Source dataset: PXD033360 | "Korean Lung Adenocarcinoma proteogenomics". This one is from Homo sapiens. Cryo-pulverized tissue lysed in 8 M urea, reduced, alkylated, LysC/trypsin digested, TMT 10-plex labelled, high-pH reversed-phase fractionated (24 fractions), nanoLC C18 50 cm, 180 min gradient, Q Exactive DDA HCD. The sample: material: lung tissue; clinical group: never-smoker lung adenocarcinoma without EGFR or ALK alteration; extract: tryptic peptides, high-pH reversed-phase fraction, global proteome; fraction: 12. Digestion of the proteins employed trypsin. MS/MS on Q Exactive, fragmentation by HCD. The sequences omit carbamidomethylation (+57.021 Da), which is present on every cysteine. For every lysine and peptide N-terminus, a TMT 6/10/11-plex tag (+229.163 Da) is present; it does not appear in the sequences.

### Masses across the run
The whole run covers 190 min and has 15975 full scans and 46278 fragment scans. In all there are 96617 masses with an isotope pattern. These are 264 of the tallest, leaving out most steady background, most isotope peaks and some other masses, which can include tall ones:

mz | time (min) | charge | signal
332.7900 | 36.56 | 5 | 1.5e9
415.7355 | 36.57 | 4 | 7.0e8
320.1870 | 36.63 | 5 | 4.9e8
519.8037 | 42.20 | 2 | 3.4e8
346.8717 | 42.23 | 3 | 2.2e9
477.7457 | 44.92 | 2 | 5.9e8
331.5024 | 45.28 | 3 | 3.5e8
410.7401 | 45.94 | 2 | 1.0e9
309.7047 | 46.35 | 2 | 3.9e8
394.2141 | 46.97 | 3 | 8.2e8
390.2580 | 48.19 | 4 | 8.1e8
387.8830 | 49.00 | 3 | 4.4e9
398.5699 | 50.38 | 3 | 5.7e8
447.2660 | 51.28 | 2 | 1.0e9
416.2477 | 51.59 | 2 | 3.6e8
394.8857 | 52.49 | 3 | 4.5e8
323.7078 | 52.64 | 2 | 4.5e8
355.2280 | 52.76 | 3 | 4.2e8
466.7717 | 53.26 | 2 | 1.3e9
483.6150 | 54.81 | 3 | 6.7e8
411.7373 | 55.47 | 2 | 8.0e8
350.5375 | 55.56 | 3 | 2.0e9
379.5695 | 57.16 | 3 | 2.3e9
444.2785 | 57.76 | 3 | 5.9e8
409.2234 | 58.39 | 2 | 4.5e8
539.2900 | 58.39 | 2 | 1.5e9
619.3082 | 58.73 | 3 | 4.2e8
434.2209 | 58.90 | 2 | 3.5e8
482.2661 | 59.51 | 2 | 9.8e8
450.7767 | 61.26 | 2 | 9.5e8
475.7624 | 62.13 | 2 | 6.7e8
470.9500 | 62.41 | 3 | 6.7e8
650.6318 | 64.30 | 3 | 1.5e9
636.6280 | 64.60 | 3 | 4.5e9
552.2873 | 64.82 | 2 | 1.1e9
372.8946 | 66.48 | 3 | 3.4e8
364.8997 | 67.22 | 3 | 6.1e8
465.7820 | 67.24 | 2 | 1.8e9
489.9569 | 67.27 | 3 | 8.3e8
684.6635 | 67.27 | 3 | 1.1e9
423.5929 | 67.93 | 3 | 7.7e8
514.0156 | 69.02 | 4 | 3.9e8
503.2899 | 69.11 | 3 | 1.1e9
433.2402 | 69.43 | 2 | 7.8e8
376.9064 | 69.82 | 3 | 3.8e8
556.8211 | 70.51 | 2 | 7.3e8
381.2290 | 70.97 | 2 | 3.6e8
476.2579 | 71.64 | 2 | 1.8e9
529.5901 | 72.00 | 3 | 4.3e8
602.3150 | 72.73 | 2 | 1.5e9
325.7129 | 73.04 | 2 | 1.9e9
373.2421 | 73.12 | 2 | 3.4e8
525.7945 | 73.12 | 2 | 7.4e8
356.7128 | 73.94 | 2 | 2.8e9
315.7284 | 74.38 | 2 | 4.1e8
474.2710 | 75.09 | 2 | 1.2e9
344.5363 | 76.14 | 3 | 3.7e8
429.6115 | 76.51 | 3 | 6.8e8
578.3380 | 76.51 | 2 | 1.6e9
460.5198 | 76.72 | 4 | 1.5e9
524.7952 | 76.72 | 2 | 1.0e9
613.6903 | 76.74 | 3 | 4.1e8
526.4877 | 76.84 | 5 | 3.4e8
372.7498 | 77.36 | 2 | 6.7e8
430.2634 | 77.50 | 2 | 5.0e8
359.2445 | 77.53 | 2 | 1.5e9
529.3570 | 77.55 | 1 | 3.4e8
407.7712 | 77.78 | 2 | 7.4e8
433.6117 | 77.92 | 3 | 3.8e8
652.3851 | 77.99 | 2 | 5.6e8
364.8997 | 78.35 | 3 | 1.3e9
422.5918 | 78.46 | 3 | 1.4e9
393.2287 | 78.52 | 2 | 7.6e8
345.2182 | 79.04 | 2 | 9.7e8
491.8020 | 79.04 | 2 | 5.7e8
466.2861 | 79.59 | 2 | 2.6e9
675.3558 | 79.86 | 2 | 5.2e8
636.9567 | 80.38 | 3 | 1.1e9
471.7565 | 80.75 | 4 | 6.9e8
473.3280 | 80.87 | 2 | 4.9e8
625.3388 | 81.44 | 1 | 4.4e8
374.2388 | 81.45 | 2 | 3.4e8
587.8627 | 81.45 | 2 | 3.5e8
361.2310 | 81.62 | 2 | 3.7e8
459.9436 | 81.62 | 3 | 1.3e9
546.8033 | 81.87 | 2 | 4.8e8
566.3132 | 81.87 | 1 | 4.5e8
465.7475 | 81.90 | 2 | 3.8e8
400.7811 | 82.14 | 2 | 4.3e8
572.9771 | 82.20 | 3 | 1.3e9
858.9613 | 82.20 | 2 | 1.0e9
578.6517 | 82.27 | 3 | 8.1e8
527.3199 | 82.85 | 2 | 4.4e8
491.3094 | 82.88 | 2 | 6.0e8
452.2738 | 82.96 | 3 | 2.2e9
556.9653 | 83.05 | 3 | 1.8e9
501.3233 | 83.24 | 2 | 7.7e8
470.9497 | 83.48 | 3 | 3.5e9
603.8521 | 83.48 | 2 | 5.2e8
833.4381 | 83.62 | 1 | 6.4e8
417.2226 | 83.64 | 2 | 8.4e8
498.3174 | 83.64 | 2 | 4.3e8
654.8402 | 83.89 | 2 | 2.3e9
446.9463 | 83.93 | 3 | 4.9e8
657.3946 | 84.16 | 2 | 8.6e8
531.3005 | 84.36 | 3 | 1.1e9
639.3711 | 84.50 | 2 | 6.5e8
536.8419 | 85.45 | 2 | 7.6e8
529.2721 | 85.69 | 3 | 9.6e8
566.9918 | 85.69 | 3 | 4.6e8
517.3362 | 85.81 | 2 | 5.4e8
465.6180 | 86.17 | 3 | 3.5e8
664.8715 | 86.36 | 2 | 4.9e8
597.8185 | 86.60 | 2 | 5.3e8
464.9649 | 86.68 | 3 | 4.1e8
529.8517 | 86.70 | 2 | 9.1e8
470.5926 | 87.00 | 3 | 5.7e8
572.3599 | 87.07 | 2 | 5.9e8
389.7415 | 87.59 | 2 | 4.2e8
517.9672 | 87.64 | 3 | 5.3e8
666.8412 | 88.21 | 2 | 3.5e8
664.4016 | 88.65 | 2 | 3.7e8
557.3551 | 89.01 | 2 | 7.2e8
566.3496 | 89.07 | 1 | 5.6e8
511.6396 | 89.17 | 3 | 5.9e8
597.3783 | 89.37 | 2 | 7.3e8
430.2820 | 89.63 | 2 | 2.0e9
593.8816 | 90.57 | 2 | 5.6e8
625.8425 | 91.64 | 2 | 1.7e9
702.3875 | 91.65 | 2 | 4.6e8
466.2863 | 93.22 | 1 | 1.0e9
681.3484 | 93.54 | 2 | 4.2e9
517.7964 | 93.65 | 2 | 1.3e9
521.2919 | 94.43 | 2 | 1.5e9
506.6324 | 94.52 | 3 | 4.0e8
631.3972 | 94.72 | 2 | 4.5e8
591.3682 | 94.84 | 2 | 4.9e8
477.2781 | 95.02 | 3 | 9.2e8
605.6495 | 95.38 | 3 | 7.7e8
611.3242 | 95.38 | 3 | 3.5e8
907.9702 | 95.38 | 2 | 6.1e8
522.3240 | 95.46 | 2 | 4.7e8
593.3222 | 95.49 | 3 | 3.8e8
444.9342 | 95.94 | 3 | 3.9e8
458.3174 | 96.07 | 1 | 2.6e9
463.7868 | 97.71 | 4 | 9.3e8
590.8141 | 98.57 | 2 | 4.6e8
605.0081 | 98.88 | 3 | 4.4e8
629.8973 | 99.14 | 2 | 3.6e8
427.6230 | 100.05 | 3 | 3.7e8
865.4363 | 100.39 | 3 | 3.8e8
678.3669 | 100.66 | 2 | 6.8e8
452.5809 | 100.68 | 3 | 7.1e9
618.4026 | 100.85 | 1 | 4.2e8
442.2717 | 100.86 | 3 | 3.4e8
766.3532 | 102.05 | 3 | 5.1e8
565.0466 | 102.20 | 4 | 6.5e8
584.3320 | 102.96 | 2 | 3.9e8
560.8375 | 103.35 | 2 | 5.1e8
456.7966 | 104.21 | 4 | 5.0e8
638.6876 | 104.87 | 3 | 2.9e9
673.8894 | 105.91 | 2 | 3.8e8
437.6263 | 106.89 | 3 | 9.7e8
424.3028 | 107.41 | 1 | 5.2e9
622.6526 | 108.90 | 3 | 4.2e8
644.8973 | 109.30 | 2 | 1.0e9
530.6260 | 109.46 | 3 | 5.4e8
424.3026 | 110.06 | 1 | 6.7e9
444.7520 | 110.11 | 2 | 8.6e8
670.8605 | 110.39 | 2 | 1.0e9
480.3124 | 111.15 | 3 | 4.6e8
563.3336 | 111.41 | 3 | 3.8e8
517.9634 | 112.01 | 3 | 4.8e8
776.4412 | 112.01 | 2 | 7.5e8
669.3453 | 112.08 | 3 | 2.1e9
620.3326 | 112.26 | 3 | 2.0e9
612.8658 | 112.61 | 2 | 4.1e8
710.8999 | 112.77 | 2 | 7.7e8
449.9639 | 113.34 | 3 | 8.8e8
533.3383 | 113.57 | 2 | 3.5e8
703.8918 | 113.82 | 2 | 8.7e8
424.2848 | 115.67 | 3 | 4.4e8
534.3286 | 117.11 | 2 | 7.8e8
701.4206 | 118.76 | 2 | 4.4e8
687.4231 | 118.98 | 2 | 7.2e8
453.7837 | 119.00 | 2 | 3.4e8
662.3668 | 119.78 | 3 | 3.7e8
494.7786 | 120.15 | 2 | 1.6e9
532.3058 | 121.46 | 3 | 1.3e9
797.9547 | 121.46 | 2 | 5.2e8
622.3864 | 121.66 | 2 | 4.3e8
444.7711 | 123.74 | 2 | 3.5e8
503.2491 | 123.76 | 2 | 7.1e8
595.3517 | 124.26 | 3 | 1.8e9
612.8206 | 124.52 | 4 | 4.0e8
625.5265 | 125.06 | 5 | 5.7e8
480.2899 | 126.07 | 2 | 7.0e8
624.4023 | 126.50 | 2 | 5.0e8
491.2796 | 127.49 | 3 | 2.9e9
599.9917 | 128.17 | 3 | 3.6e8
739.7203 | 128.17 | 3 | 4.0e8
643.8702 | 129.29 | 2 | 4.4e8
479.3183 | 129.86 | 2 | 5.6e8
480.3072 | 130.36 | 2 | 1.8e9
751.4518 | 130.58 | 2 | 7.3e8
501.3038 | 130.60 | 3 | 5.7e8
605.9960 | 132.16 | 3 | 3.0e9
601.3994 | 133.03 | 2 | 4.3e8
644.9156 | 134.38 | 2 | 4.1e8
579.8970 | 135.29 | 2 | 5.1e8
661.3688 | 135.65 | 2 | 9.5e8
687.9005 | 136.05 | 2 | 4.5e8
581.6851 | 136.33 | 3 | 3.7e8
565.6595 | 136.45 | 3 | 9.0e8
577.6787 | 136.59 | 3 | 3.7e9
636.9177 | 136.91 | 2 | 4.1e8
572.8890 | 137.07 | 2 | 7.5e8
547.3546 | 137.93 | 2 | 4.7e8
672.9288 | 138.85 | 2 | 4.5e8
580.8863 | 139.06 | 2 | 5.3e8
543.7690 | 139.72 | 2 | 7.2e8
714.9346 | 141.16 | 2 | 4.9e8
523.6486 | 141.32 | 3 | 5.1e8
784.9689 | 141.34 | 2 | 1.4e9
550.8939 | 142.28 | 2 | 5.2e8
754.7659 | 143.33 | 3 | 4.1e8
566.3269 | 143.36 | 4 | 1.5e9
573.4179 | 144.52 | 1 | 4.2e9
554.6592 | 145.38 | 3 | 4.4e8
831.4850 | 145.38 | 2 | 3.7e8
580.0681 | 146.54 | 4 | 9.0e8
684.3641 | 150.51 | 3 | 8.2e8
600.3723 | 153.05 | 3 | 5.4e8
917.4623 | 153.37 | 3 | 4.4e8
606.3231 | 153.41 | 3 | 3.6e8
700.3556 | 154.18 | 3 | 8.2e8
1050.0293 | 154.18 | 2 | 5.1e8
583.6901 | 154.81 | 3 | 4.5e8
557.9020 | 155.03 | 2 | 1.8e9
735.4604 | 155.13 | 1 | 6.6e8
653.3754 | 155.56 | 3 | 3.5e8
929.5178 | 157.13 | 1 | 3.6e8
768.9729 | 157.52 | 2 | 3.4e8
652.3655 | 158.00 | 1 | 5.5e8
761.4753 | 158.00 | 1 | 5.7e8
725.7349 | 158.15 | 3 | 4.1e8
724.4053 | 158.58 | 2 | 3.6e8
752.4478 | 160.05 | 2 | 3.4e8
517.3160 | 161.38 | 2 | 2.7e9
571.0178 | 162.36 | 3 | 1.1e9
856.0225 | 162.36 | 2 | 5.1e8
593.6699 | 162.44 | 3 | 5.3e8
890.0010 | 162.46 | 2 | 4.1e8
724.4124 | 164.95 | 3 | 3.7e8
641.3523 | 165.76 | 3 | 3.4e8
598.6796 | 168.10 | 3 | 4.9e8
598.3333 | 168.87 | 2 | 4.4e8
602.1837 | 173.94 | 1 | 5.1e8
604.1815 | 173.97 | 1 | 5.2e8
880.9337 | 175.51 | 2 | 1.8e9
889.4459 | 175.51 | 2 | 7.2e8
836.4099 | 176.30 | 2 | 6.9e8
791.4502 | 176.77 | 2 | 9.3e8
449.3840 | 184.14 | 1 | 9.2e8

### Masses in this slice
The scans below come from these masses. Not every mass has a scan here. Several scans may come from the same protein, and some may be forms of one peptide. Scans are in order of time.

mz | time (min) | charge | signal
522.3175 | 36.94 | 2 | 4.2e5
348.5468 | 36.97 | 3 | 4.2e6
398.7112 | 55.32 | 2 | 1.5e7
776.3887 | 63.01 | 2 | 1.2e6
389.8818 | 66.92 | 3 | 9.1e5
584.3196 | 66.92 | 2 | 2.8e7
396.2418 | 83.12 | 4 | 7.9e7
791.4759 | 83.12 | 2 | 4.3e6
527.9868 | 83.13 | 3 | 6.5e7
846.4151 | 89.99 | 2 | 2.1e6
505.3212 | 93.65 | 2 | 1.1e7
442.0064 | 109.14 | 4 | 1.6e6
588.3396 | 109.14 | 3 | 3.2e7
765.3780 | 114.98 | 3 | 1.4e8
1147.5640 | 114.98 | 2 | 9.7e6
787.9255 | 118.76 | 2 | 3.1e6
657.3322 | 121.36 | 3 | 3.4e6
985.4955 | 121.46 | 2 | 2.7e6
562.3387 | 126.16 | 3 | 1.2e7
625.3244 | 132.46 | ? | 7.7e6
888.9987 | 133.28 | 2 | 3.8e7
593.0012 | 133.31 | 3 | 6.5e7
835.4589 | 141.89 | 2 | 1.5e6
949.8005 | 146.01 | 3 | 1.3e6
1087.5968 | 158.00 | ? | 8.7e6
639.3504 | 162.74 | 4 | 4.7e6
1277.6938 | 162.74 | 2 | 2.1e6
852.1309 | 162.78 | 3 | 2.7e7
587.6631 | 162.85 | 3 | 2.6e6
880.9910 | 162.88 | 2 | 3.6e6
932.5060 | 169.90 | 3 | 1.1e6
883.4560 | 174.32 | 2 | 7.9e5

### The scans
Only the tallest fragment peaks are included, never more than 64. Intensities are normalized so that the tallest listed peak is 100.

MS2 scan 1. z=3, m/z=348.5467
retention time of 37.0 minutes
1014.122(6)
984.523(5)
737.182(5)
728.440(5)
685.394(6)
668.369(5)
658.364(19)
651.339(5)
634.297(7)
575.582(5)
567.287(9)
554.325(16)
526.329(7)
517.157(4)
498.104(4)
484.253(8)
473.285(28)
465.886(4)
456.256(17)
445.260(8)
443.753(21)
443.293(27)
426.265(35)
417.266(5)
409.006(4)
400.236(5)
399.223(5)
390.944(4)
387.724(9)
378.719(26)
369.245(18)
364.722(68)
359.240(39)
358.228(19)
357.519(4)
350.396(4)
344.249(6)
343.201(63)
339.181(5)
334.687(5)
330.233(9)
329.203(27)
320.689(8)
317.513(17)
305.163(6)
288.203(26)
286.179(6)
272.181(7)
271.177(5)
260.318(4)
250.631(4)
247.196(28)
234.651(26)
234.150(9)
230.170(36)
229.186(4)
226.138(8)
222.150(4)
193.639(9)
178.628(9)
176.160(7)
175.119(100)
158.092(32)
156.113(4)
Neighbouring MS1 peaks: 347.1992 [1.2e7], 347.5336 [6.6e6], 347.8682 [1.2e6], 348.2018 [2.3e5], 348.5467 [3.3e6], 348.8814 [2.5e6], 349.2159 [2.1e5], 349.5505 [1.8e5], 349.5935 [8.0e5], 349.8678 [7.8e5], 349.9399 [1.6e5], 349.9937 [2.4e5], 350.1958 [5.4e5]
Matched peaks: 175.119 y1 +R, 288.203 y2 +L, 359.240 y3 +A, 473.285 y4 +N, 658.364 y6 +GQ, 193.639 b1^2 +R, 443.293 b2 +G, 222.150 b2^2, 286.179 b3^2 +Q, 685.394 b4 +N, 343.201 b4^2, 378.719 b5^2 +A, 158.092 y1-NH3, 271.177 y2-NH3, 456.256 y4-NH3, 426.265 b2-NH3, 554.325 b3-NH3, 668.369 b4-NH3, 334.687 b4-NH3^2, 230.170 cleaved tag
Proposed sequence: RGQNALR 99%
From: Ras GTPase-activating-like protein IQGAP1 (IQGAP1, P46940)

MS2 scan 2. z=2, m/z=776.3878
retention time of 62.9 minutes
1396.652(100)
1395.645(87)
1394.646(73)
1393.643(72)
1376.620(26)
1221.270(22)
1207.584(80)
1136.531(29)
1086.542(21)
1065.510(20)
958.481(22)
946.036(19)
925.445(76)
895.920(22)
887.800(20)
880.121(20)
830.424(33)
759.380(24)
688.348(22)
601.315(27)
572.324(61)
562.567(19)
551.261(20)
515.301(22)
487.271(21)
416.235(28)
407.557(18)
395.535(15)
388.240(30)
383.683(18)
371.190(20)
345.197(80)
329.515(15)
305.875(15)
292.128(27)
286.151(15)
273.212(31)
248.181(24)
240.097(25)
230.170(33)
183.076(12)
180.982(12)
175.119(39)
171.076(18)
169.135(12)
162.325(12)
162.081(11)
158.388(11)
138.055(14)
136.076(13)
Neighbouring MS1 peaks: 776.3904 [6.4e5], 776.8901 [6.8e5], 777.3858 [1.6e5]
Matched peaks: 175.119 y1 +R, 1065.510 y9, 1136.531 y10 +A, 1207.584 y11 +A, 345.197 b1 +D, 416.235 b2 +A, 487.271 b3 +A, 601.315 b4 +N, 688.348 b5 +S, 759.380 b6 +A, 830.424 b7 +A, 958.481 b8 +Q, 1086.542 b9 +Q, 286.151 y2-NH3, 388.240 a2, 136.076 Imm-Y, 230.170 cleaved tag
Proposed sequence: DAANSAAQQYQR 99%
From: Ras GTPase-activating-like protein IQGAP1 (IQGAP1, P46940)

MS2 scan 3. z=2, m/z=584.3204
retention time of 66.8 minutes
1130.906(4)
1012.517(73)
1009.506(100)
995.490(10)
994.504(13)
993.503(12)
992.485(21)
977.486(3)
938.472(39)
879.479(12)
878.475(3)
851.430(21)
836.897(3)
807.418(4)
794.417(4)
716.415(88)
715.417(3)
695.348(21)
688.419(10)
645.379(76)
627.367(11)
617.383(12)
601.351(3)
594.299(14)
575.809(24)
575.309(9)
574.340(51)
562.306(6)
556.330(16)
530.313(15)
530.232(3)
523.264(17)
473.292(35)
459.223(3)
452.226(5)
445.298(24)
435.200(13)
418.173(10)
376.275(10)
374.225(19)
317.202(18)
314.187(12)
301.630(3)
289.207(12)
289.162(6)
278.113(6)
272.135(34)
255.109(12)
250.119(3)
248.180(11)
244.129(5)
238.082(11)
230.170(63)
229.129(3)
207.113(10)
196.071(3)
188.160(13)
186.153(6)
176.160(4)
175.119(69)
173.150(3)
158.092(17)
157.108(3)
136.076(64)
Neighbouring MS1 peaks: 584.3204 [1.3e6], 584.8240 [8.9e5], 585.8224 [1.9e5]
Matched peaks: 175.119 y1 +R, 289.162 y2 +N, 452.226 y3 +Y, 523.264 y4 +A, 594.299 y5 +A, 695.348 y6 +T, 794.417 y7 +V, 317.202 b1 +S, 374.225 b2 +G, 473.292 b3 +V, 574.340 b4 +T, 645.379 b5 +A, 716.415 b6 +A, 879.479 b7 +Y, 157.108 y1-H2O, 158.092 y1-NH3, 272.135 y2-NH3, 435.200 y3-NH3, 556.330 b4-H2O, 627.367 b5-H2O, 289.207 a1, 445.298 a3, 617.383 a5, 688.419 a6, 575.809 parent-NH3^2, 244.129 internal TAA, 250.119 internal YN-CO, 278.113 internal YN, 136.076 Imm-Y, 230.170 cleaved tag
Proposed sequence: SGVTAAYNR 99%
From: Ras GTPase-activating-like protein IQGAP1 (IQGAP1, P46940)

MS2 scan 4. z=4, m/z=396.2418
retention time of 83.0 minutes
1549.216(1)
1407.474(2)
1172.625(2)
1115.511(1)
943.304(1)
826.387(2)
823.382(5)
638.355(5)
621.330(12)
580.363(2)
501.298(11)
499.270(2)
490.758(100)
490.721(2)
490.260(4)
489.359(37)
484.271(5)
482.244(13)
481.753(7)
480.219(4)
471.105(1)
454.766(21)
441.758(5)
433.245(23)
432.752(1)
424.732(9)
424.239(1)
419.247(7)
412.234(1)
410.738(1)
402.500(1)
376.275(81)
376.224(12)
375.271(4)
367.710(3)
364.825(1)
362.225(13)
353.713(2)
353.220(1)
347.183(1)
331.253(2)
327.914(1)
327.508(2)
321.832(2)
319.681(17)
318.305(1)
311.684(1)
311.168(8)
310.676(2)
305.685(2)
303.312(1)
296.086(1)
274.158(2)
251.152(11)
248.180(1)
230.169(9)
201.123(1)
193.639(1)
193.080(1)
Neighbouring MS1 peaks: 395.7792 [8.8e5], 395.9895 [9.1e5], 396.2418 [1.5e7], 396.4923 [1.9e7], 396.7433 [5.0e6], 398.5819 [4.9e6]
Matched peaks: 376.275 y1 +K, 489.359 y2 +I, 193.639 b1^2 +R, 501.298 b2 +D, 251.152 b2^2, 638.355 b3 +H, 319.681 b3^2, 376.224 b4^2 +I, 433.245 b5^2 +N, 490.758 b6^2 +D, 327.508 b6^3, 484.271 b2-NH3, 621.330 b3-NH3, 310.676 b3-H2O^2, 311.168 b3-NH3^2, 367.710 b4-NH3^2, 424.239 b5-H2O^2, 424.732 b5-NH3^2, 481.753 b6-H2O^2, 482.244 b6-NH3^2, 480.219 internal DHIN, 230.169 cleaved tag
Proposed sequence: RDHINDIIK 99%
From: Ras GTPase-activating-like protein IQGAP1 (IQGAP1, P46940)

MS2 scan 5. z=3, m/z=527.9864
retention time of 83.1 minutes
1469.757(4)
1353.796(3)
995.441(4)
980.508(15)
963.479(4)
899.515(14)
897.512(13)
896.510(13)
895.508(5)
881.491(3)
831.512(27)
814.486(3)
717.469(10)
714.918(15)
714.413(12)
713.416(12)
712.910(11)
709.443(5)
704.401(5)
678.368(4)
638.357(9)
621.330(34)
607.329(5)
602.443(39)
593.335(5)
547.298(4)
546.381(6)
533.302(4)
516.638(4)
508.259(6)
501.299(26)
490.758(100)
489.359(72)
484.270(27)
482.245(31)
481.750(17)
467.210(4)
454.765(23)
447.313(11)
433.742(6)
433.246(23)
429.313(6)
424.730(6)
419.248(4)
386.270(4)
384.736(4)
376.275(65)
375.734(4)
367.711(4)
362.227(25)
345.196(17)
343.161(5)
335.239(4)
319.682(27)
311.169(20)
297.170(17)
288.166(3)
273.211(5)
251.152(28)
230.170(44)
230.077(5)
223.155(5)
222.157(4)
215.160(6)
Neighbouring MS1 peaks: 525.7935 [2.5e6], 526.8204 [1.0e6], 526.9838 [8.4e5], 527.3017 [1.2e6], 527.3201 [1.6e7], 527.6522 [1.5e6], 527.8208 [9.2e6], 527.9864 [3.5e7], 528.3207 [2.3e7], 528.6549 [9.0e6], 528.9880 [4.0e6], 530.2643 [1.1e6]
Same neutral mass as scan 4, in a different charge state and at about the same time. Shared peaks include that scan's b2, b2^2, b3, b3^2, b5^2, b6^2, y1 and y2.
Matched peaks: 376.275 y1 +K, 489.359 y2 +I, 602.443 y3 +I, 717.469 y4 +D, 831.512 y5 +N, 386.270 b1 +R, 501.299 b2 +D, 251.152 b2^2, 638.357 b3 +H, 319.682 b3^2, 433.246 b5^2 +IN, 980.508 b6 +D, 490.758 b6^2, 547.298 b7^2 +I, 814.486 y5-NH3, 484.270 b2-NH3, 621.330 b3-NH3, 311.169 b3-NH3^2, 367.711 b4-NH3^2, 424.730 b5-NH3^2, 963.479 b6-NH3, 481.750 b6-H2O^2, 482.245 b6-NH3^2, 230.077 internal ND, 343.161 internal IND, 230.170 cleaved tag
Proposed sequence: RDHINDIIK 99%
From: Ras GTPase-activating-like protein IQGAP1 (IQGAP1, P46940)

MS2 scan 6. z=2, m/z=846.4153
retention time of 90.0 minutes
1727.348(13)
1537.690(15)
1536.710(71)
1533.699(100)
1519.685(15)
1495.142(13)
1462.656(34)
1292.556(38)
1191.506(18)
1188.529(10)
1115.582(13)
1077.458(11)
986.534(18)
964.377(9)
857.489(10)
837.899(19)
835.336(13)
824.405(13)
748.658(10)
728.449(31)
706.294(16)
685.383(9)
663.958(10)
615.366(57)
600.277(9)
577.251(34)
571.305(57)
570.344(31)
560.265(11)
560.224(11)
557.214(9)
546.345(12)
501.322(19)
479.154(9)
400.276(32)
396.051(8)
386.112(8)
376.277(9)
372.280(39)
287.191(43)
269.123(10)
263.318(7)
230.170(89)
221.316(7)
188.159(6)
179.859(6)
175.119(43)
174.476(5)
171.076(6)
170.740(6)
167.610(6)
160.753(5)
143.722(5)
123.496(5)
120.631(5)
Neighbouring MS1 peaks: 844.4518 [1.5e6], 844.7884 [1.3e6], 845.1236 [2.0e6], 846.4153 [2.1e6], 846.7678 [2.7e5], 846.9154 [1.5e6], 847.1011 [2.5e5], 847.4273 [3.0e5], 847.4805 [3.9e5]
Matched peaks: 175.119 y1 +R, 577.251 y4 +NCQ, 706.294 y5 +E, 835.336 y6 +E, 964.377 y7 +E, 1077.458 y8 +I, 1191.506 y9 +N, 1292.556 y10 +T, 287.191 b1 +G, 400.276 b2 +L, 501.322 b3 +T, 615.366 b4 +N, 728.449 b5 +I, 857.489 b6 +E, 986.534 b7 +E, 1115.582 b8 +E, 560.224 y4-NH3, 372.280 a2, 837.899 parent-NH3^2, 230.170 cleaved tag
Proposed sequence: GLTNIEEENCQR 99%
From: Ras GTPase-activating-like protein IQGAP1 (IQGAP1, P46940)

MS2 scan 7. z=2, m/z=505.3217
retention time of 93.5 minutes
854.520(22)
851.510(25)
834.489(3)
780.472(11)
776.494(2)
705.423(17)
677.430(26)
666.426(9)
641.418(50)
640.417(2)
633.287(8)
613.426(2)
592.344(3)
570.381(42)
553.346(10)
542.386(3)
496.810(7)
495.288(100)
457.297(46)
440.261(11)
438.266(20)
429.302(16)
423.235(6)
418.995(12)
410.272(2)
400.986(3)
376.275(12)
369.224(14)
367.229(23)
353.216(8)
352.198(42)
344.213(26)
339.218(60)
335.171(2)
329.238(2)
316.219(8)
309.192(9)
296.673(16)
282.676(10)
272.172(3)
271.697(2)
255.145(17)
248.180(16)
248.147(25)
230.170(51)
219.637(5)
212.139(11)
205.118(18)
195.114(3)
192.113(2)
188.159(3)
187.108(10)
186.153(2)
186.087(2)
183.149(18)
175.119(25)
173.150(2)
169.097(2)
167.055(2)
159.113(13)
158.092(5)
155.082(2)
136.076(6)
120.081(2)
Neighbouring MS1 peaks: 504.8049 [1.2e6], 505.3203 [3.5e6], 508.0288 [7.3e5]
Matched peaks: 175.119 y1 +R, 272.172 y2 +P, 369.224 y3 +P, 440.261 y4 +A, 553.346 y5 +I, 666.426 y6 +L, 344.213 b1 +N, 457.297 b2 +L, 570.381 b3 +I, 641.418 b4 +A, 158.092 y1-NH3, 255.145 y2-NH3, 352.198 y3-NH3, 423.235 y4-NH3, 316.219 a1, 429.302 a2, 542.386 a3, 613.426 a4, 496.810 parent-NH3^2, 230.170 cleaved tag
Proposed sequence: NLIAPPR 99%
From: Eukaryotic translation initiation factor 2 subunit 1 (EIF2S1, P05198)

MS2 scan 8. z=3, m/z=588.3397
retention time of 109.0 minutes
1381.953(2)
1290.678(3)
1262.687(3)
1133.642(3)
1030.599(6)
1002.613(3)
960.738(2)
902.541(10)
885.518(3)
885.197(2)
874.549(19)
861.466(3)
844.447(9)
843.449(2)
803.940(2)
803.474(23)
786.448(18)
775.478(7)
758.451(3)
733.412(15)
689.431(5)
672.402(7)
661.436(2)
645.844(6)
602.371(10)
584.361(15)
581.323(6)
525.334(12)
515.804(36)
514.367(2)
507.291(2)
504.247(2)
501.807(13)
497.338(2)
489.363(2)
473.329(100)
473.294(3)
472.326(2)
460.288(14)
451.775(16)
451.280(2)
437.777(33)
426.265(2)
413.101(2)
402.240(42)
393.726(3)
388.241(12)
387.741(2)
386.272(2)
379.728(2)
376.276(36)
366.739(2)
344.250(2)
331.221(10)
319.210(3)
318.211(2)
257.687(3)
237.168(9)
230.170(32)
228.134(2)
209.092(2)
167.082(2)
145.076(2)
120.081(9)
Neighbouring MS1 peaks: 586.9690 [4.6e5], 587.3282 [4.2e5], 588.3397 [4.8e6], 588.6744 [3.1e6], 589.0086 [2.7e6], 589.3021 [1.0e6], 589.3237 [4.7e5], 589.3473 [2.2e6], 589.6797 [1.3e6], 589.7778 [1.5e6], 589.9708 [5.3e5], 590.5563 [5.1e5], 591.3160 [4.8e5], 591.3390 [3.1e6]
Matched peaks: 376.276 y1 +K, 473.329 y2 +P, 237.168 y2^2, 602.371 y3 +E, 733.412 y4 +M, 861.466 y5 +Q, 386.272 b1 +R, 689.431 b4 +GVF, 803.474 b5 +N, 402.240 b5^2, 902.541 b6 +V, 451.775 b6^2, 1030.599 b7 +Q, 515.804 b7^2, 581.323 b8^2 +M, 1290.678 b9 +E, 645.844 b9^2, 584.361 y3-H2O, 844.447 y5-NH3, 426.265 b2-NH3, 525.334 b3-NH3, 672.402 b4-NH3, 786.448 b5-NH3, 393.726 b5-NH3^2, 885.518 b6-NH3, 507.291 b7-NH3^2, 514.367 a3, 661.436 a4, 775.478 a5, 874.549 a6, 1262.687 a9, 228.134 internal VQ, 120.081 Imm-F, 230.170 cleaved tag
Proposed sequence: RGVFNVQMEPK 99%
From: Eukaryotic translation initiation factor 2 subunit 1 (EIF2S1, P05198)

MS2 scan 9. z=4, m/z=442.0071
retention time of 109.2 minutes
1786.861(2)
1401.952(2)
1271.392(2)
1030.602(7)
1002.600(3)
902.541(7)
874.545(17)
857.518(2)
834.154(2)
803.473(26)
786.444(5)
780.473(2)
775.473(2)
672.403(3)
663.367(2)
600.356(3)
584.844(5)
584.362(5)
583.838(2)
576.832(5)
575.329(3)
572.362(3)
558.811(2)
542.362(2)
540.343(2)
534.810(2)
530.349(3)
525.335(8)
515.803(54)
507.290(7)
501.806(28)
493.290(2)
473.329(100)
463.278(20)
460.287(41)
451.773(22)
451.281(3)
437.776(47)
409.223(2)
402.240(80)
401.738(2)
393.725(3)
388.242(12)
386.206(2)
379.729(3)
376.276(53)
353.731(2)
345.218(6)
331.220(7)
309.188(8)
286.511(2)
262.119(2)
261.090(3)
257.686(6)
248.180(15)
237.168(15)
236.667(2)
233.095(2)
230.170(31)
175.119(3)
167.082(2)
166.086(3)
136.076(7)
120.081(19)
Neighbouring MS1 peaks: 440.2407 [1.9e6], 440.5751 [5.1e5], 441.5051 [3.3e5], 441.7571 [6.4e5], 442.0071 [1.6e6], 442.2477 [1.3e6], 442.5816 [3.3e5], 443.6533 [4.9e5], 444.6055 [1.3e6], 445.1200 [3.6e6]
Matched peaks: 376.276 y1 +K, 473.329 y2 +P, 237.168 y2^2, 542.362 b3 +RGV, 345.218 b4^2 +F, 803.473 b5 +N, 402.240 b5^2, 902.541 b6 +V, 451.773 b6^2, 1030.602 b7 +Q, 515.803 b7^2, 584.362 y3-H2O, 525.335 b3-NH3, 672.403 b4-NH3, 786.444 b5-NH3, 393.725 b5-NH3^2, 507.290 b7-NH3^2, 775.473 a5, 874.545 a6, 1002.600 a7, 233.095 internal ME-CO, 261.090 internal ME, 262.119 internal FN, 120.081 Imm-F, 230.170 cleaved tag
Proposed sequence: RGVFNVQMEPK isolated at M+2 99%
From: Eukaryotic translation initiation factor 2 subunit 1 (EIF2S1, P05198)

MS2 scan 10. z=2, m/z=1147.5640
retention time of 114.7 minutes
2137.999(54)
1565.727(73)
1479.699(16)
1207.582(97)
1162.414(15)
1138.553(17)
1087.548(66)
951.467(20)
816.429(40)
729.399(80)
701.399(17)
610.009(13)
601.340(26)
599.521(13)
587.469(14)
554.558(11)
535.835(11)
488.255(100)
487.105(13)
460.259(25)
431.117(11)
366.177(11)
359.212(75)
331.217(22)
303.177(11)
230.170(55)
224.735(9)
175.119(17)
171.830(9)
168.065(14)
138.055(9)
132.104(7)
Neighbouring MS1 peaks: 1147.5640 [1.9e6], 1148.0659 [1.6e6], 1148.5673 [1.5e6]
Against scan 2, this peptide measures about 742.35 Da heavier. The peaks in common include that scan's y1 and y11. Shifted by that mass: that scan's b1 to 1087.548 (b8 here).
Matched peaks: 175.119 y1 +R, 303.177 y2 +Q, 951.467 y8, 1207.582 y11 +AAN, 1565.727 y15, 359.212 b1 +E, 488.255 b2 +E, 601.340 b3 +L, 729.399 b4 +Q, 816.429 b5 +S, 1087.548 b8 +GVD, 331.217 a1, 460.259 a2, 701.399 a4, 1138.553 parent-H2O^2, 230.170 cleaved tag
Proposed sequence: EELQSGVDAANSAAQQYQR 99%
From: Ras GTPase-activating-like protein IQGAP1 (IQGAP1, P46940)

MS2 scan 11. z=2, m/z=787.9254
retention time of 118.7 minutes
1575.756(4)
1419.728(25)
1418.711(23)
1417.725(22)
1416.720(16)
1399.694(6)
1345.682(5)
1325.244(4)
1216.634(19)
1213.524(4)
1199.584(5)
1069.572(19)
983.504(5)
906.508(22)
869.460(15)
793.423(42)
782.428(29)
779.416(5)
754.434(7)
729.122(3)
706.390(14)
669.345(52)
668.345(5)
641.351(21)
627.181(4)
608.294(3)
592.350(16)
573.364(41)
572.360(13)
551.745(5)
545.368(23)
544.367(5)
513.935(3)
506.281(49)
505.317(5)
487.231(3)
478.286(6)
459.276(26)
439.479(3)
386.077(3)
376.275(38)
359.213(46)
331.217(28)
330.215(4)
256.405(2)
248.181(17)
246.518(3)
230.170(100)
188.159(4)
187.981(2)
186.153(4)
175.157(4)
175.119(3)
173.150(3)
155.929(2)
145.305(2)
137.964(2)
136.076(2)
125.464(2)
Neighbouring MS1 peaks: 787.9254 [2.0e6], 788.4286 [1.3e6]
Matched peaks: 376.275 y1 +K, 505.317 y2 +E, 592.350 y3 +S, 706.390 y4 +N, 793.423 y5 +S, 906.508 y6 +L, 1069.572 y7 +Y, 1216.634 y8 +F, 359.213 b1 +E, 506.281 b2 +F, 669.345 b3 +Y, 782.428 b4 +L, 869.460 b5 +S, 983.504 b6 +N, 1199.584 b8 +SE, 331.217 a1, 478.286 a2, 641.351 a3, 754.434 a4, 779.416 parent-NH3^2, 136.076 Imm-Y, 230.170 cleaved tag
Proposed sequence: EFYLSNSEK 99%
From: Palmitoyltransferase ZDHHC20 (ZDHHC20, Q5W0Z9)

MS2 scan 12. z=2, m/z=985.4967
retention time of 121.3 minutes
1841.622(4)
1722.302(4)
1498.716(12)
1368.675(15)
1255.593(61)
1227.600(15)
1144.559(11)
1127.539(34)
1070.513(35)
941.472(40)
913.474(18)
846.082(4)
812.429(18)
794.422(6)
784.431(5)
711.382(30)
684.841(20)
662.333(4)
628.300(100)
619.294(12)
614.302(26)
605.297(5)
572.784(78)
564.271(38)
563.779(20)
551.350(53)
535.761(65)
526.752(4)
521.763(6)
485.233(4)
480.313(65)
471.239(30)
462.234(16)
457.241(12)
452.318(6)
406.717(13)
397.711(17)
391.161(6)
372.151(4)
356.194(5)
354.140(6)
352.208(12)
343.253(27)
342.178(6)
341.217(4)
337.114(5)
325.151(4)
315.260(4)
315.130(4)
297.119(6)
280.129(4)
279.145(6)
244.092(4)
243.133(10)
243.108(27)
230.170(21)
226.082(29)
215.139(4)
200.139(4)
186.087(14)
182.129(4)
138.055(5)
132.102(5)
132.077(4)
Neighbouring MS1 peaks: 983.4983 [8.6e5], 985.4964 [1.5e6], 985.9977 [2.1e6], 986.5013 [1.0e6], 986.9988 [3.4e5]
Matched peaks: 132.102 y1 +I, 343.253 b1 +L, 480.313 b2 +H, 551.350 b3 +A, 711.382 b4 +C, 812.429 b5 +T, 941.472 b6 +E, 1070.513 b7 +E, 535.761 b7^2, 1127.539 b8 +G, 564.271 b8^2, 1255.593 b9 +Q, 628.300 b9^2, 1368.675 b10 +L, 684.841 b10^2, 341.217 y3-H2O, 794.422 b5-H2O, 526.752 b7-H2O^2, 619.294 b9-H2O^2, 315.260 a1, 452.318 a2, 784.431 a5, 913.474 a6, 1227.600 a9, 186.087 internal GQ, 215.139 internal LE-CO, 226.082 internal EN-H2O, 243.108 internal NQ, 243.133 internal LE, 244.092 internal EN, 297.119 internal EGQ-H2O, 315.130 internal EGQ, 342.178 internal NQV, 354.140 internal ENQ-H2O, 372.151 internal ENQ, 485.233 internal QLEN, 230.170 cleaved tag
Proposed sequence: LHACTEEGQLENQVI 99%
From: Sorting nexin-27 (SNX27, Q96L92)

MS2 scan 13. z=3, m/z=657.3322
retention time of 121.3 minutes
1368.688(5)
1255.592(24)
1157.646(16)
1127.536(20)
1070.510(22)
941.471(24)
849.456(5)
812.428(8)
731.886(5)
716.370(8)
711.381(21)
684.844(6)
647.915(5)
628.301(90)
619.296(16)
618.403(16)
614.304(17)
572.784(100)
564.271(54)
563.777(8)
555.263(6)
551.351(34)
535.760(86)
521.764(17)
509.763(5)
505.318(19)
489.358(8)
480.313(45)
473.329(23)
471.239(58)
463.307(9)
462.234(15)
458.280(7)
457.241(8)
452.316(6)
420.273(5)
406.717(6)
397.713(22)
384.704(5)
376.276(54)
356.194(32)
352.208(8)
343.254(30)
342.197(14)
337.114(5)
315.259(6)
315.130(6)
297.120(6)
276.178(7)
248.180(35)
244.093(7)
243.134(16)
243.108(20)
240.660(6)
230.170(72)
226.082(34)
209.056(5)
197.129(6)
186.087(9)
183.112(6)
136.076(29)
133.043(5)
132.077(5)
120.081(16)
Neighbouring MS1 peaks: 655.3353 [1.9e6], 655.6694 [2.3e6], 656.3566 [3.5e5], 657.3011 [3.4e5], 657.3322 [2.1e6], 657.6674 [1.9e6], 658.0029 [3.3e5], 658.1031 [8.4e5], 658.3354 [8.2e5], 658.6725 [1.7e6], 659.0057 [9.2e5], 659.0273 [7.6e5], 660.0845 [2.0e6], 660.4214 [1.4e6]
The same neutral mass as scan 12, in a different charge state and at about the same time. Recurring here: that scan's b7, b7^2, b8, b8^2, b9, b9^2, b10 and b10^2.
Matched peaks: 343.254 b1 +L, 480.313 b2 +H, 240.660 b2^2, 551.351 b3 +A, 276.178 b3^2, 711.381 b4 +C, 356.194 b4^2, 812.428 b5 +T, 406.717 b5^2, 941.471 b6 +E, 471.239 b6^2, 1070.510 b7 +E, 535.760 b7^2, 1127.536 b8 +G, 564.271 b8^2, 1255.592 b9 +Q, 628.301 b9^2, 1368.688 b10 +L, 684.844 b10^2, 397.713 b5-H2O^2, 462.234 b6-H2O^2, 555.263 b8-H2O^2, 619.296 b9-H2O^2, 315.259 a1, 452.316 a2, 186.087 internal GQ, 226.082 internal EN-H2O, 243.108 internal NQ, 243.134 internal LE, 244.093 internal EN, 297.120 internal EGQ-H2O, 315.130 internal EGQ, 133.043 Imm-C(cam), 230.170 cleaved tag
Proposed sequence: LHACTEEGQLENQVI 99%
From: Sorting nexin-27 (SNX27, Q96L92)

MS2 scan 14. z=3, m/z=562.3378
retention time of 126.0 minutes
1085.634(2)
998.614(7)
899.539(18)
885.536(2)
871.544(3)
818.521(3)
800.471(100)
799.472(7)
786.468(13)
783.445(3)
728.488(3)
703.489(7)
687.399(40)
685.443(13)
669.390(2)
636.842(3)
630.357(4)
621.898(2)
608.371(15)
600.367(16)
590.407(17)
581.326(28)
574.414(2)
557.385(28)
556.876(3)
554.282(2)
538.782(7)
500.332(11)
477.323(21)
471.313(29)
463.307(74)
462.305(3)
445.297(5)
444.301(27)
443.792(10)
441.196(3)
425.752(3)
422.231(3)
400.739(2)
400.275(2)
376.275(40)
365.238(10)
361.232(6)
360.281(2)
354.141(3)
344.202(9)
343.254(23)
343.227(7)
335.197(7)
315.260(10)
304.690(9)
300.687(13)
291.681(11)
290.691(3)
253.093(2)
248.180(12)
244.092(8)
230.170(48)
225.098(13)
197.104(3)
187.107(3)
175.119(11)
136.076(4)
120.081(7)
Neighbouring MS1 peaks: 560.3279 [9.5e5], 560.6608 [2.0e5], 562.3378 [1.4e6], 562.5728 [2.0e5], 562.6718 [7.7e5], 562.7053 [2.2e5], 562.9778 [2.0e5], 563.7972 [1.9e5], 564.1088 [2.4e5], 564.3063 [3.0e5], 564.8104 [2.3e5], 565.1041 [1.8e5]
Matched peaks: 376.275 y1 +K, 463.307 y2 +S, 600.367 y3 +H, 300.687 y3^2, 687.399 y4 +S, 344.202 y4^2, 786.468 y5 +V, 885.536 y6 +V, 343.254 b1 +I, 444.301 b2 +T, 557.385 b3 +L, 685.443 b4 +Q, 800.471 b5 +D, 899.539 b6 +V, 998.614 b7 +V, 1085.634 b8 +S, 445.297 y2-H2O, 291.681 y3-H2O^2, 669.390 y4-H2O, 335.197 y4-H2O^2, 783.445 b5-NH3, 315.260 a1, 871.544 a6, 187.107 internal VS, 197.104 internal SH-CO, 225.098 internal SH, 244.092 internal QD, 230.170 cleaved tag
Proposed sequence: ITLQDVVSHSK 99%
From: Ras GTPase-activating-like protein IQGAP1 (IQGAP1, P46940)

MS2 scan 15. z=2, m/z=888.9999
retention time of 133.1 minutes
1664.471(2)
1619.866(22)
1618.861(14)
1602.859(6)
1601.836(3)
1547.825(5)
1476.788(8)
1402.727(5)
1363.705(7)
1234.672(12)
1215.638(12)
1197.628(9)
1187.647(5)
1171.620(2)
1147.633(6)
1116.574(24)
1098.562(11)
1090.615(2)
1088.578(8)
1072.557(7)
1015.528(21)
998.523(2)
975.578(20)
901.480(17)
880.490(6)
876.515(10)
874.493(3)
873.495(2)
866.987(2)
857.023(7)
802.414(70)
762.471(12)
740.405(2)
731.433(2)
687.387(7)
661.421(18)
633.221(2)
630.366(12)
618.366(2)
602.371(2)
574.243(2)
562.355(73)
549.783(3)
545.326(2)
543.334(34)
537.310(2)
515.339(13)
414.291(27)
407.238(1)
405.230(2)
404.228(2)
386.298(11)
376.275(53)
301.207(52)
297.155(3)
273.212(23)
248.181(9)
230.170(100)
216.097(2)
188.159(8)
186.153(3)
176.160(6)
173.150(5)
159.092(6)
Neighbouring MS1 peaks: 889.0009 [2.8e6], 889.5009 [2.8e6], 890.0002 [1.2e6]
Matched peaks: 376.275 y1 +K, 562.355 y2 +W, 661.421 y3 +V, 762.471 y4 +T, 876.515 y5 +N, 975.578 y6 +V, 1090.615 y7 +D, 1147.633 y8 +G, 1234.672 y9 +S, 1363.705 y10 +E, 1476.788 y11 +L, 301.207 b1 +A, 414.291 b2 +L, 543.334 b3 +E, 630.366 b4 +S, 687.387 b5 +G, 802.414 b6 +D, 901.480 b7 +V, 1015.528 b8 +N, 1116.574 b9 +T, 1215.638 b10 +V, 545.326 y2-NH3, 1098.562 b9-H2O, 1197.628 b10-H2O, 273.212 a1, 386.298 a2, 515.339 a3, 602.371 a4, 1088.578 a9, 1187.647 a10, 880.490 parent-NH3^2, 216.097 internal NT, 159.092 Imm-W, 230.170 cleaved tag
Proposed sequence: ALESGDVNTVWK 99%
From: Ras GTPase-activating-like protein IQGAP1 (IQGAP1, P46940)

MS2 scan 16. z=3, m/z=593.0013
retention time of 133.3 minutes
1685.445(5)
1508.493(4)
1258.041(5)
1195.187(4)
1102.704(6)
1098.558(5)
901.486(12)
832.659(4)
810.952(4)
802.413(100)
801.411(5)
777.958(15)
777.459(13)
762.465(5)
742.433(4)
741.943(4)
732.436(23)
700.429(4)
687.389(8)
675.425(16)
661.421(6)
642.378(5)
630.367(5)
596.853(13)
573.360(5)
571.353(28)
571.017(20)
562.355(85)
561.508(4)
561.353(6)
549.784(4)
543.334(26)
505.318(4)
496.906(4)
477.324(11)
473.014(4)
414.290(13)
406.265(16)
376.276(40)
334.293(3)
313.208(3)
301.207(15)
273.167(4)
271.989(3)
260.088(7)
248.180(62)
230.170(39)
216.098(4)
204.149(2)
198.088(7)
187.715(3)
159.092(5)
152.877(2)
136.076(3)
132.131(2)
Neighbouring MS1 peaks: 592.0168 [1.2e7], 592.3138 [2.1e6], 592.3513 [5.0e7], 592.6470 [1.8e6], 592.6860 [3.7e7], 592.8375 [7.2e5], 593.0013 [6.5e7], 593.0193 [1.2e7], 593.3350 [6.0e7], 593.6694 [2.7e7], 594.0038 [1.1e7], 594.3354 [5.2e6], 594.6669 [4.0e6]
Same neutral mass as scan 15, in a different charge state and at about the same time. The peaks in common include scan 15's b4, b5, b6, b7, y1, y2, y3 and y4.
Matched peaks: 376.276 y1 +K, 562.355 y2 +W, 661.421 y3 +V, 762.465 y4 +T, 301.207 b1 +A, 414.290 b2 +L, 543.334 b3 +E, 630.367 b4 +S, 687.389 b5 +G, 802.413 b6 +D, 901.486 b7 +V, 273.167 y2-NH3^2, 1098.558 b9-H2O, 198.088 internal NT-H2O, 216.098 internal NT, 260.088 internal SGD, 159.092 Imm-W, 230.170 cleaved tag
Proposed sequence: ALESGDVNTVWK 99%
From: Ras GTPase-activating-like protein IQGAP1 (IQGAP1, P46940)

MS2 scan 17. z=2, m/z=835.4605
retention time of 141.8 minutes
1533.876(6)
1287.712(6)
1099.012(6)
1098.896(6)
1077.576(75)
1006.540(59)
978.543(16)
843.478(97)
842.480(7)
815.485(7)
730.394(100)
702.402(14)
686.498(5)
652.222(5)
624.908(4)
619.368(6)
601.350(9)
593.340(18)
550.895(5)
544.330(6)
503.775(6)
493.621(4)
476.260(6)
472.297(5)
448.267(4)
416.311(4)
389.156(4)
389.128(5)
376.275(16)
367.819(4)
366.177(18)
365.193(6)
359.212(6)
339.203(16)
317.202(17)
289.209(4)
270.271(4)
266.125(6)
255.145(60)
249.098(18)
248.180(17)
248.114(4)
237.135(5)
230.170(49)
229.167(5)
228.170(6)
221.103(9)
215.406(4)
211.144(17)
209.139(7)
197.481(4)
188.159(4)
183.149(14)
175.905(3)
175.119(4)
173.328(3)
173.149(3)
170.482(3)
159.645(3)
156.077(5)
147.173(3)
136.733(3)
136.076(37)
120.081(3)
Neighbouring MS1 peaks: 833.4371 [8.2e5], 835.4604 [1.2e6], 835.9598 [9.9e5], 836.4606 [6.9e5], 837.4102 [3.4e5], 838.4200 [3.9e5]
Matched peaks: 255.145 y2 +HV, 593.340 y5 +PLQ, 317.202 b1 +S, 544.330 b3 +IN, 601.350 b4 +G, 730.394 b5 +E, 843.478 b6 +L, 1006.540 b7 +Y, 1077.576 b8 +A, 1287.712 b10 +PL, 237.135 y2-H2O, 365.193 y3-H2O, 366.177 y3-NH3, 289.209 a1, 702.402 a5, 815.485 a6, 978.543 a7, 183.149 internal PL-CO, 211.144 internal PL, 266.125 internal QH, 339.203 internal PLQ, 476.260 internal PLQH, 136.076 Imm-Y, 230.170 cleaved tag
Proposed sequence: SINGELYAPLQHV 99%
From: Sorting nexin-27 (SNX27, Q96L92)

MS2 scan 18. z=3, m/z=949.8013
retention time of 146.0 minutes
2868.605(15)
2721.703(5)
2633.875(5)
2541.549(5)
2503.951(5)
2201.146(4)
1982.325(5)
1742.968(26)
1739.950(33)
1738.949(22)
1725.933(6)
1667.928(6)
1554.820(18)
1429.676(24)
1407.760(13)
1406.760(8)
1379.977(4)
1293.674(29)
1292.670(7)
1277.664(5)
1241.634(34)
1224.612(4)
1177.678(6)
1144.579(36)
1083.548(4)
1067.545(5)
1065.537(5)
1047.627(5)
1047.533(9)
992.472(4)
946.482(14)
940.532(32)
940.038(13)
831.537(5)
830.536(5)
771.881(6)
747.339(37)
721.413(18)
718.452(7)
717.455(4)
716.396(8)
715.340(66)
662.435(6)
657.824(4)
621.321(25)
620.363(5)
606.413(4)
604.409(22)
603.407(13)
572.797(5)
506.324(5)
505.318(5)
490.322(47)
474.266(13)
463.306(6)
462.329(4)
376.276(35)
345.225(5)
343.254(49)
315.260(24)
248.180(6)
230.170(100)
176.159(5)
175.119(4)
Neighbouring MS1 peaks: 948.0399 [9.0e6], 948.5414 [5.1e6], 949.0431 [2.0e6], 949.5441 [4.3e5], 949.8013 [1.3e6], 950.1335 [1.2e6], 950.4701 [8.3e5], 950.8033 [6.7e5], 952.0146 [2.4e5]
Matched peaks: 175.119 y1 +R, 345.225 y3 +GL, 474.266 y4 +E, 716.396 y6 +LE, 946.482 y8 +TE, 1047.533 y9 +T, 1144.579 y10 +P, 572.797 y10^2, 1241.634 y11 +P, 621.321 y11^2, 747.339 b10^2, 1224.612 y11-NH3, 1429.676 b10-CH4SO, 230.170 cleaved tag
Proposed sequence: RWM[Oxidation]EACLGEDLPPTTELEEGLR 90%
From: Ras GTPase-activating-like protein IQGAP1 (IQGAP1, P46940)

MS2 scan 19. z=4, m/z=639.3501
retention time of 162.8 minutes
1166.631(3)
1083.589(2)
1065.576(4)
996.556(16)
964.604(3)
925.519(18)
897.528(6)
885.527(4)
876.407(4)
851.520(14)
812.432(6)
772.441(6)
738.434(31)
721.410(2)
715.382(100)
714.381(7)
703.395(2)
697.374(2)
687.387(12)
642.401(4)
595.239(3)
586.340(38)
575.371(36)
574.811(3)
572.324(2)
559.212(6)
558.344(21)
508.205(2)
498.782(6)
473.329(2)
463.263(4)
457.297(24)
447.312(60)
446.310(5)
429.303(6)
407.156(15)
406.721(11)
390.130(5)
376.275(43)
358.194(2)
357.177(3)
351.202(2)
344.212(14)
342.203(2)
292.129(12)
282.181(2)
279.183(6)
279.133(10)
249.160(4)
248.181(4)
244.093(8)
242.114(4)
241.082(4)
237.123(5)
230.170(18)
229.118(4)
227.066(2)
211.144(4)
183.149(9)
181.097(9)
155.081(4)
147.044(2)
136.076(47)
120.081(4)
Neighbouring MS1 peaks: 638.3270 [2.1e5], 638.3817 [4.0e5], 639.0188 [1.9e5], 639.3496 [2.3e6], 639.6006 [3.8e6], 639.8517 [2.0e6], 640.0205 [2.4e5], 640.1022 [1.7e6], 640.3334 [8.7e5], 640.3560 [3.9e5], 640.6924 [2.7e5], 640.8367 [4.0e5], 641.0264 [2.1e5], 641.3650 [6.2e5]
Matched peaks: 376.275 y1 +K, 447.312 y2 +A, 575.371 y3 +Q, 738.434 y4 +Y, 851.520 y5 +L, 964.604 y6 +I, 344.212 b1 +N, 457.297 b2 +L, 586.340 b3 +E, 715.382 b4 +E, 812.432 b5 +P, 925.519 b6 +L, 996.556 b7 +A, 1083.589 b8 +S, 721.410 y4-NH3, 697.374 b4-H2O, 1065.576 b8-H2O, 1166.631 b9-H2O, 429.303 a2, 558.344 a3, 687.387 a4, 897.528 a6, 183.149 internal PL-CO, 211.144 internal PL, 229.118 internal DI, 244.093 internal QD, 282.181 internal PLA, 292.129 internal YQ, 342.203 internal DIL, 357.177 internal QDI, 407.156 internal YQD, 508.205 internal TYQD, 136.076 Imm-Y, 230.170 cleaved tag
Proposed sequence: NLEEPLASTYQDILYQAK 99%
From: Ras GTPase-activating-like protein IQGAP1 (IQGAP1, P46940)

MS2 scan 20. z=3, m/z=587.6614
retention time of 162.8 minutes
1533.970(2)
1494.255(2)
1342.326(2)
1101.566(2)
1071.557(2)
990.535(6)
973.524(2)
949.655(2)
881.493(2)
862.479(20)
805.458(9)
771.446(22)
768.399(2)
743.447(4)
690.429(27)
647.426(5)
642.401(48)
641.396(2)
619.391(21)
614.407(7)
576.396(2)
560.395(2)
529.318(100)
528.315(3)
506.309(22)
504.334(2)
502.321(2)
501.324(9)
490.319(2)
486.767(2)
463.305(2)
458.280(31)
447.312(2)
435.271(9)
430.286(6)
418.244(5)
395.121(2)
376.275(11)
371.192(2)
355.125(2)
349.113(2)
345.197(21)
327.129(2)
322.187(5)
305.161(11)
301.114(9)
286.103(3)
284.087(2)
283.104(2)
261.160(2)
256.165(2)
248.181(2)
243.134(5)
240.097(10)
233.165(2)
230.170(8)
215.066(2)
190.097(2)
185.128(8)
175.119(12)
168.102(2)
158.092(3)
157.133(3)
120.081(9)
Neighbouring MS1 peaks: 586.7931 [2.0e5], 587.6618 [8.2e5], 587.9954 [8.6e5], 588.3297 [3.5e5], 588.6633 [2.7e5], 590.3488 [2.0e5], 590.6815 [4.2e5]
Matched peaks: 175.119 y1 +R, 322.187 y2 +F, 435.271 y3 +L, 506.309 y4 +A, 619.391 y5 +L, 690.429 y6 +A, 805.458 y7 +D, 862.479 y8 +G, 990.535 y9 +Q, 345.197 b1 +D, 458.280 b2 +L, 529.318 b3 +A, 642.401 b4 +L, 771.446 b5 +E, 1071.557 b8 +QGD, 158.092 y1-NH3, 305.161 y2-NH3, 418.244 y3-NH3, 486.767 y9-H2O^2, 1101.566 y10-H2O, 881.493 b6-H2O, 430.286 a2, 501.324 a3, 614.407 a4, 743.447 a5, 157.133 internal LA-CO, 185.128 internal LA, 233.165 internal LF-CO, 243.134 internal LE, 256.165 internal ALA, 261.160 internal LF, 301.114 internal QGD, 371.192 internal LEQ, 120.081 Imm-F, 230.170 cleaved tag
Proposed sequence: DLALEQGDALALFR 99%
From: Ras GTPase-activating-like protein IQGAP1 (IQGAP1, P46940)

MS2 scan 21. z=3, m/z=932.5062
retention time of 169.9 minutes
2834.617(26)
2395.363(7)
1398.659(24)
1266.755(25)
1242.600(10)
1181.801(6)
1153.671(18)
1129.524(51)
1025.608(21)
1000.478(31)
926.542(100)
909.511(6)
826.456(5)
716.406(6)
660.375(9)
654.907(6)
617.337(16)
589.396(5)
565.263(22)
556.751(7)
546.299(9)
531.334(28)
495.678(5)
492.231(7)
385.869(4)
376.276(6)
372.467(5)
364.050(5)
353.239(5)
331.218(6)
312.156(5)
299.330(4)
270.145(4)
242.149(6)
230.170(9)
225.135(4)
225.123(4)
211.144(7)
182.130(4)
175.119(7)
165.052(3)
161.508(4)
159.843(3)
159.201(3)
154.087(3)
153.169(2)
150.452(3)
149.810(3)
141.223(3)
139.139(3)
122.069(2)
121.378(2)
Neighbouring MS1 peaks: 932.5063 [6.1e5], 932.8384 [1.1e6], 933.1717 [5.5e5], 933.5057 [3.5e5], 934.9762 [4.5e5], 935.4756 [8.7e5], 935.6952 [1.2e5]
Matched peaks: 175.119 y1 +R, 546.299 y5, 617.337 y6 +A, 716.406 y7 +V, 926.542 y9 +PL, 1025.608 y10 +V, 1153.671 y11 +Q, 1266.755 y12 +L, 331.218 b1 +T, 531.334 b3 +SI, 660.375 b4 +E, 1000.478 b7 +DQD[Dehydrated], 1129.524 b8 +E, 1242.600 b9 +L, 909.511 y9-NH3, 1398.659 b11-H2O, 211.144 internal PL, 242.149 internal LQ, 230.170 cleaved tag
Proposed sequence: TSIEDQD[Dehydrated]ELSSLLQVPLVAGTVNR 45%; or TSIED[Dehydrated]QDELSSLLQVPLVAGTVNR 40%
From: Eukaryotic translation initiation factor 6 (EIF6, P56537)

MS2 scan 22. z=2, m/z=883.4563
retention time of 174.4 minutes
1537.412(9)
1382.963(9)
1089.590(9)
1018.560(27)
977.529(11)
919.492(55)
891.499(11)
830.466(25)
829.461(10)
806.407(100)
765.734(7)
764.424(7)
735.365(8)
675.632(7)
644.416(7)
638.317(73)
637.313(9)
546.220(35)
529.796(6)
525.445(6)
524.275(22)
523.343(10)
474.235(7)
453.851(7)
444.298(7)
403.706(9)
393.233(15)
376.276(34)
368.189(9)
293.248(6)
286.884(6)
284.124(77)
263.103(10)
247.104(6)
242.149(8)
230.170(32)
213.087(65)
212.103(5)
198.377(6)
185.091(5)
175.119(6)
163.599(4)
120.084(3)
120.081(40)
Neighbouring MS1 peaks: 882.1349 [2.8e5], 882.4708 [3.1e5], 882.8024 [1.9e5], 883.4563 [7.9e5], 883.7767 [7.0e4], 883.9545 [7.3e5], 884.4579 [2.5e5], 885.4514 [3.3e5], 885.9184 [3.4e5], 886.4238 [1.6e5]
Matched peaks: 393.233 b1 +Y, 524.275 b2 +M, 638.317 b3 +N, 735.365 b4 +P, 806.407 b5 +A, 919.492 b6 +I, 1018.560 b7 +V, 1089.590 b8 +A, 891.499 a6, 185.091 internal PD-CO, 212.103 internal NP, 213.087 internal PD, 263.103 internal FD, 284.124 internal APD, 546.220 internal PDAFD, 120.081 Imm-F, 230.170 cleaved tag
Proposed sequence: YMNPAIVAPDAFDI 99%
From: Ras GTPase-activating-like protein IQGAP1 (IQGAP1, P46940)

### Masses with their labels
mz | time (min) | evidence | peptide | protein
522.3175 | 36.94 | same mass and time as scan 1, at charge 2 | RGQNALR | IQGAP1
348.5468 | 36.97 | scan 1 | RGQNALR | IQGAP1
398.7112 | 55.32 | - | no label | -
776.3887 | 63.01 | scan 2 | DAANSAAQQYQR | IQGAP1
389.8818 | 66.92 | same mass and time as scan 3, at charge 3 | SGVTAAYNR | IQGAP1
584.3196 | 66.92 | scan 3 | SGVTAAYNR | IQGAP1
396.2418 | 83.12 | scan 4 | RDHINDIIK | IQGAP1
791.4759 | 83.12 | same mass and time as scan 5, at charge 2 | RDHINDIIK | IQGAP1
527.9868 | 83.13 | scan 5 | RDHINDIIK | IQGAP1
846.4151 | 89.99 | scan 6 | GLTNIEEENCQR | IQGAP1
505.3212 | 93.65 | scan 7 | NLIAPPR | EIF2S1
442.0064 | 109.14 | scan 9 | RGVFNVQMEPK isolated at M+2 | EIF2S1
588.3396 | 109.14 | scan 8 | RGVFNVQMEPK | EIF2S1
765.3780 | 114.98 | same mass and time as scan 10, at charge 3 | EELQSGVDAANSAAQQYQR | IQGAP1
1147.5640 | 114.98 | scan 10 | EELQSGVDAANSAAQQYQR | IQGAP1
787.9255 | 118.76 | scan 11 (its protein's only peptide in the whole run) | EFYLSNSEK | ZDHHC20 (rests on one peptide)
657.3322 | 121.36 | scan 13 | LHACTEEGQLENQVI | SNX27
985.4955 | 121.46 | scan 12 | LHACTEEGQLENQVI | SNX27
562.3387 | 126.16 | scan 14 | ITLQDVVSHSK | IQGAP1
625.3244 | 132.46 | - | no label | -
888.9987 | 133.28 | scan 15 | ALESGDVNTVWK | IQGAP1
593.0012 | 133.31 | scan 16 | ALESGDVNTVWK | IQGAP1
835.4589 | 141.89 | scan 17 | SINGELYAPLQHV | SNX27
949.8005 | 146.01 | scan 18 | RWM[Oxidation]EACLGEDLPPTTELEEGLR | IQGAP1
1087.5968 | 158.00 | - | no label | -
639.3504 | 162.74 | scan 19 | NLEEPLASTYQDILYQAK | IQGAP1
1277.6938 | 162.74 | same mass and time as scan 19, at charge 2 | NLEEPLASTYQDILYQAK | IQGAP1
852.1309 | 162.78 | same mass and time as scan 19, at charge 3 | NLEEPLASTYQDILYQAK | IQGAP1
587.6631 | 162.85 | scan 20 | DLALEQGDALALFR | IQGAP1
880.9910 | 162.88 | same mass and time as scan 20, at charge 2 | DLALEQGDALALFR | IQGAP1
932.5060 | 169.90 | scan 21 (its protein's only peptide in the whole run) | TSIEDQD[Dehydrated]ELSSLLQVPLVAGTVNR (site uncertain) | EIF6 (rests on one peptide)
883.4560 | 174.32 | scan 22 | YMNPAIVAPDAFDI | IQGAP1

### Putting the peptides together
- Scans 1, 2, 3, 4, 5, 6, 10, 14, 15, 16, 18, 19, 20 and 22: 12 peptides of Ras GTPase-activating-like protein IQGAP1 (IQGAP1, P46940). These scans cover residues 52-73, 249-266, 313-326, 369-387, 466-477, 485-496, 730-738, 833-841, 925-935, 1063-1069 and 1195-1208 of its 1657 residues.
- Scans 7, 8 and 9: 2 peptides of Eukaryotic translation initiation factor 2 subunit 1 (EIF2S1, P05198). These scans cover residues 228-234 and 266-276 of its 315 residues.
- Scans 12, 13 and 17: 2 peptides of Sorting nexin-27 (SNX27, Q96L92). These scans cover residues 69-81 and 453-467 of its 541 residues.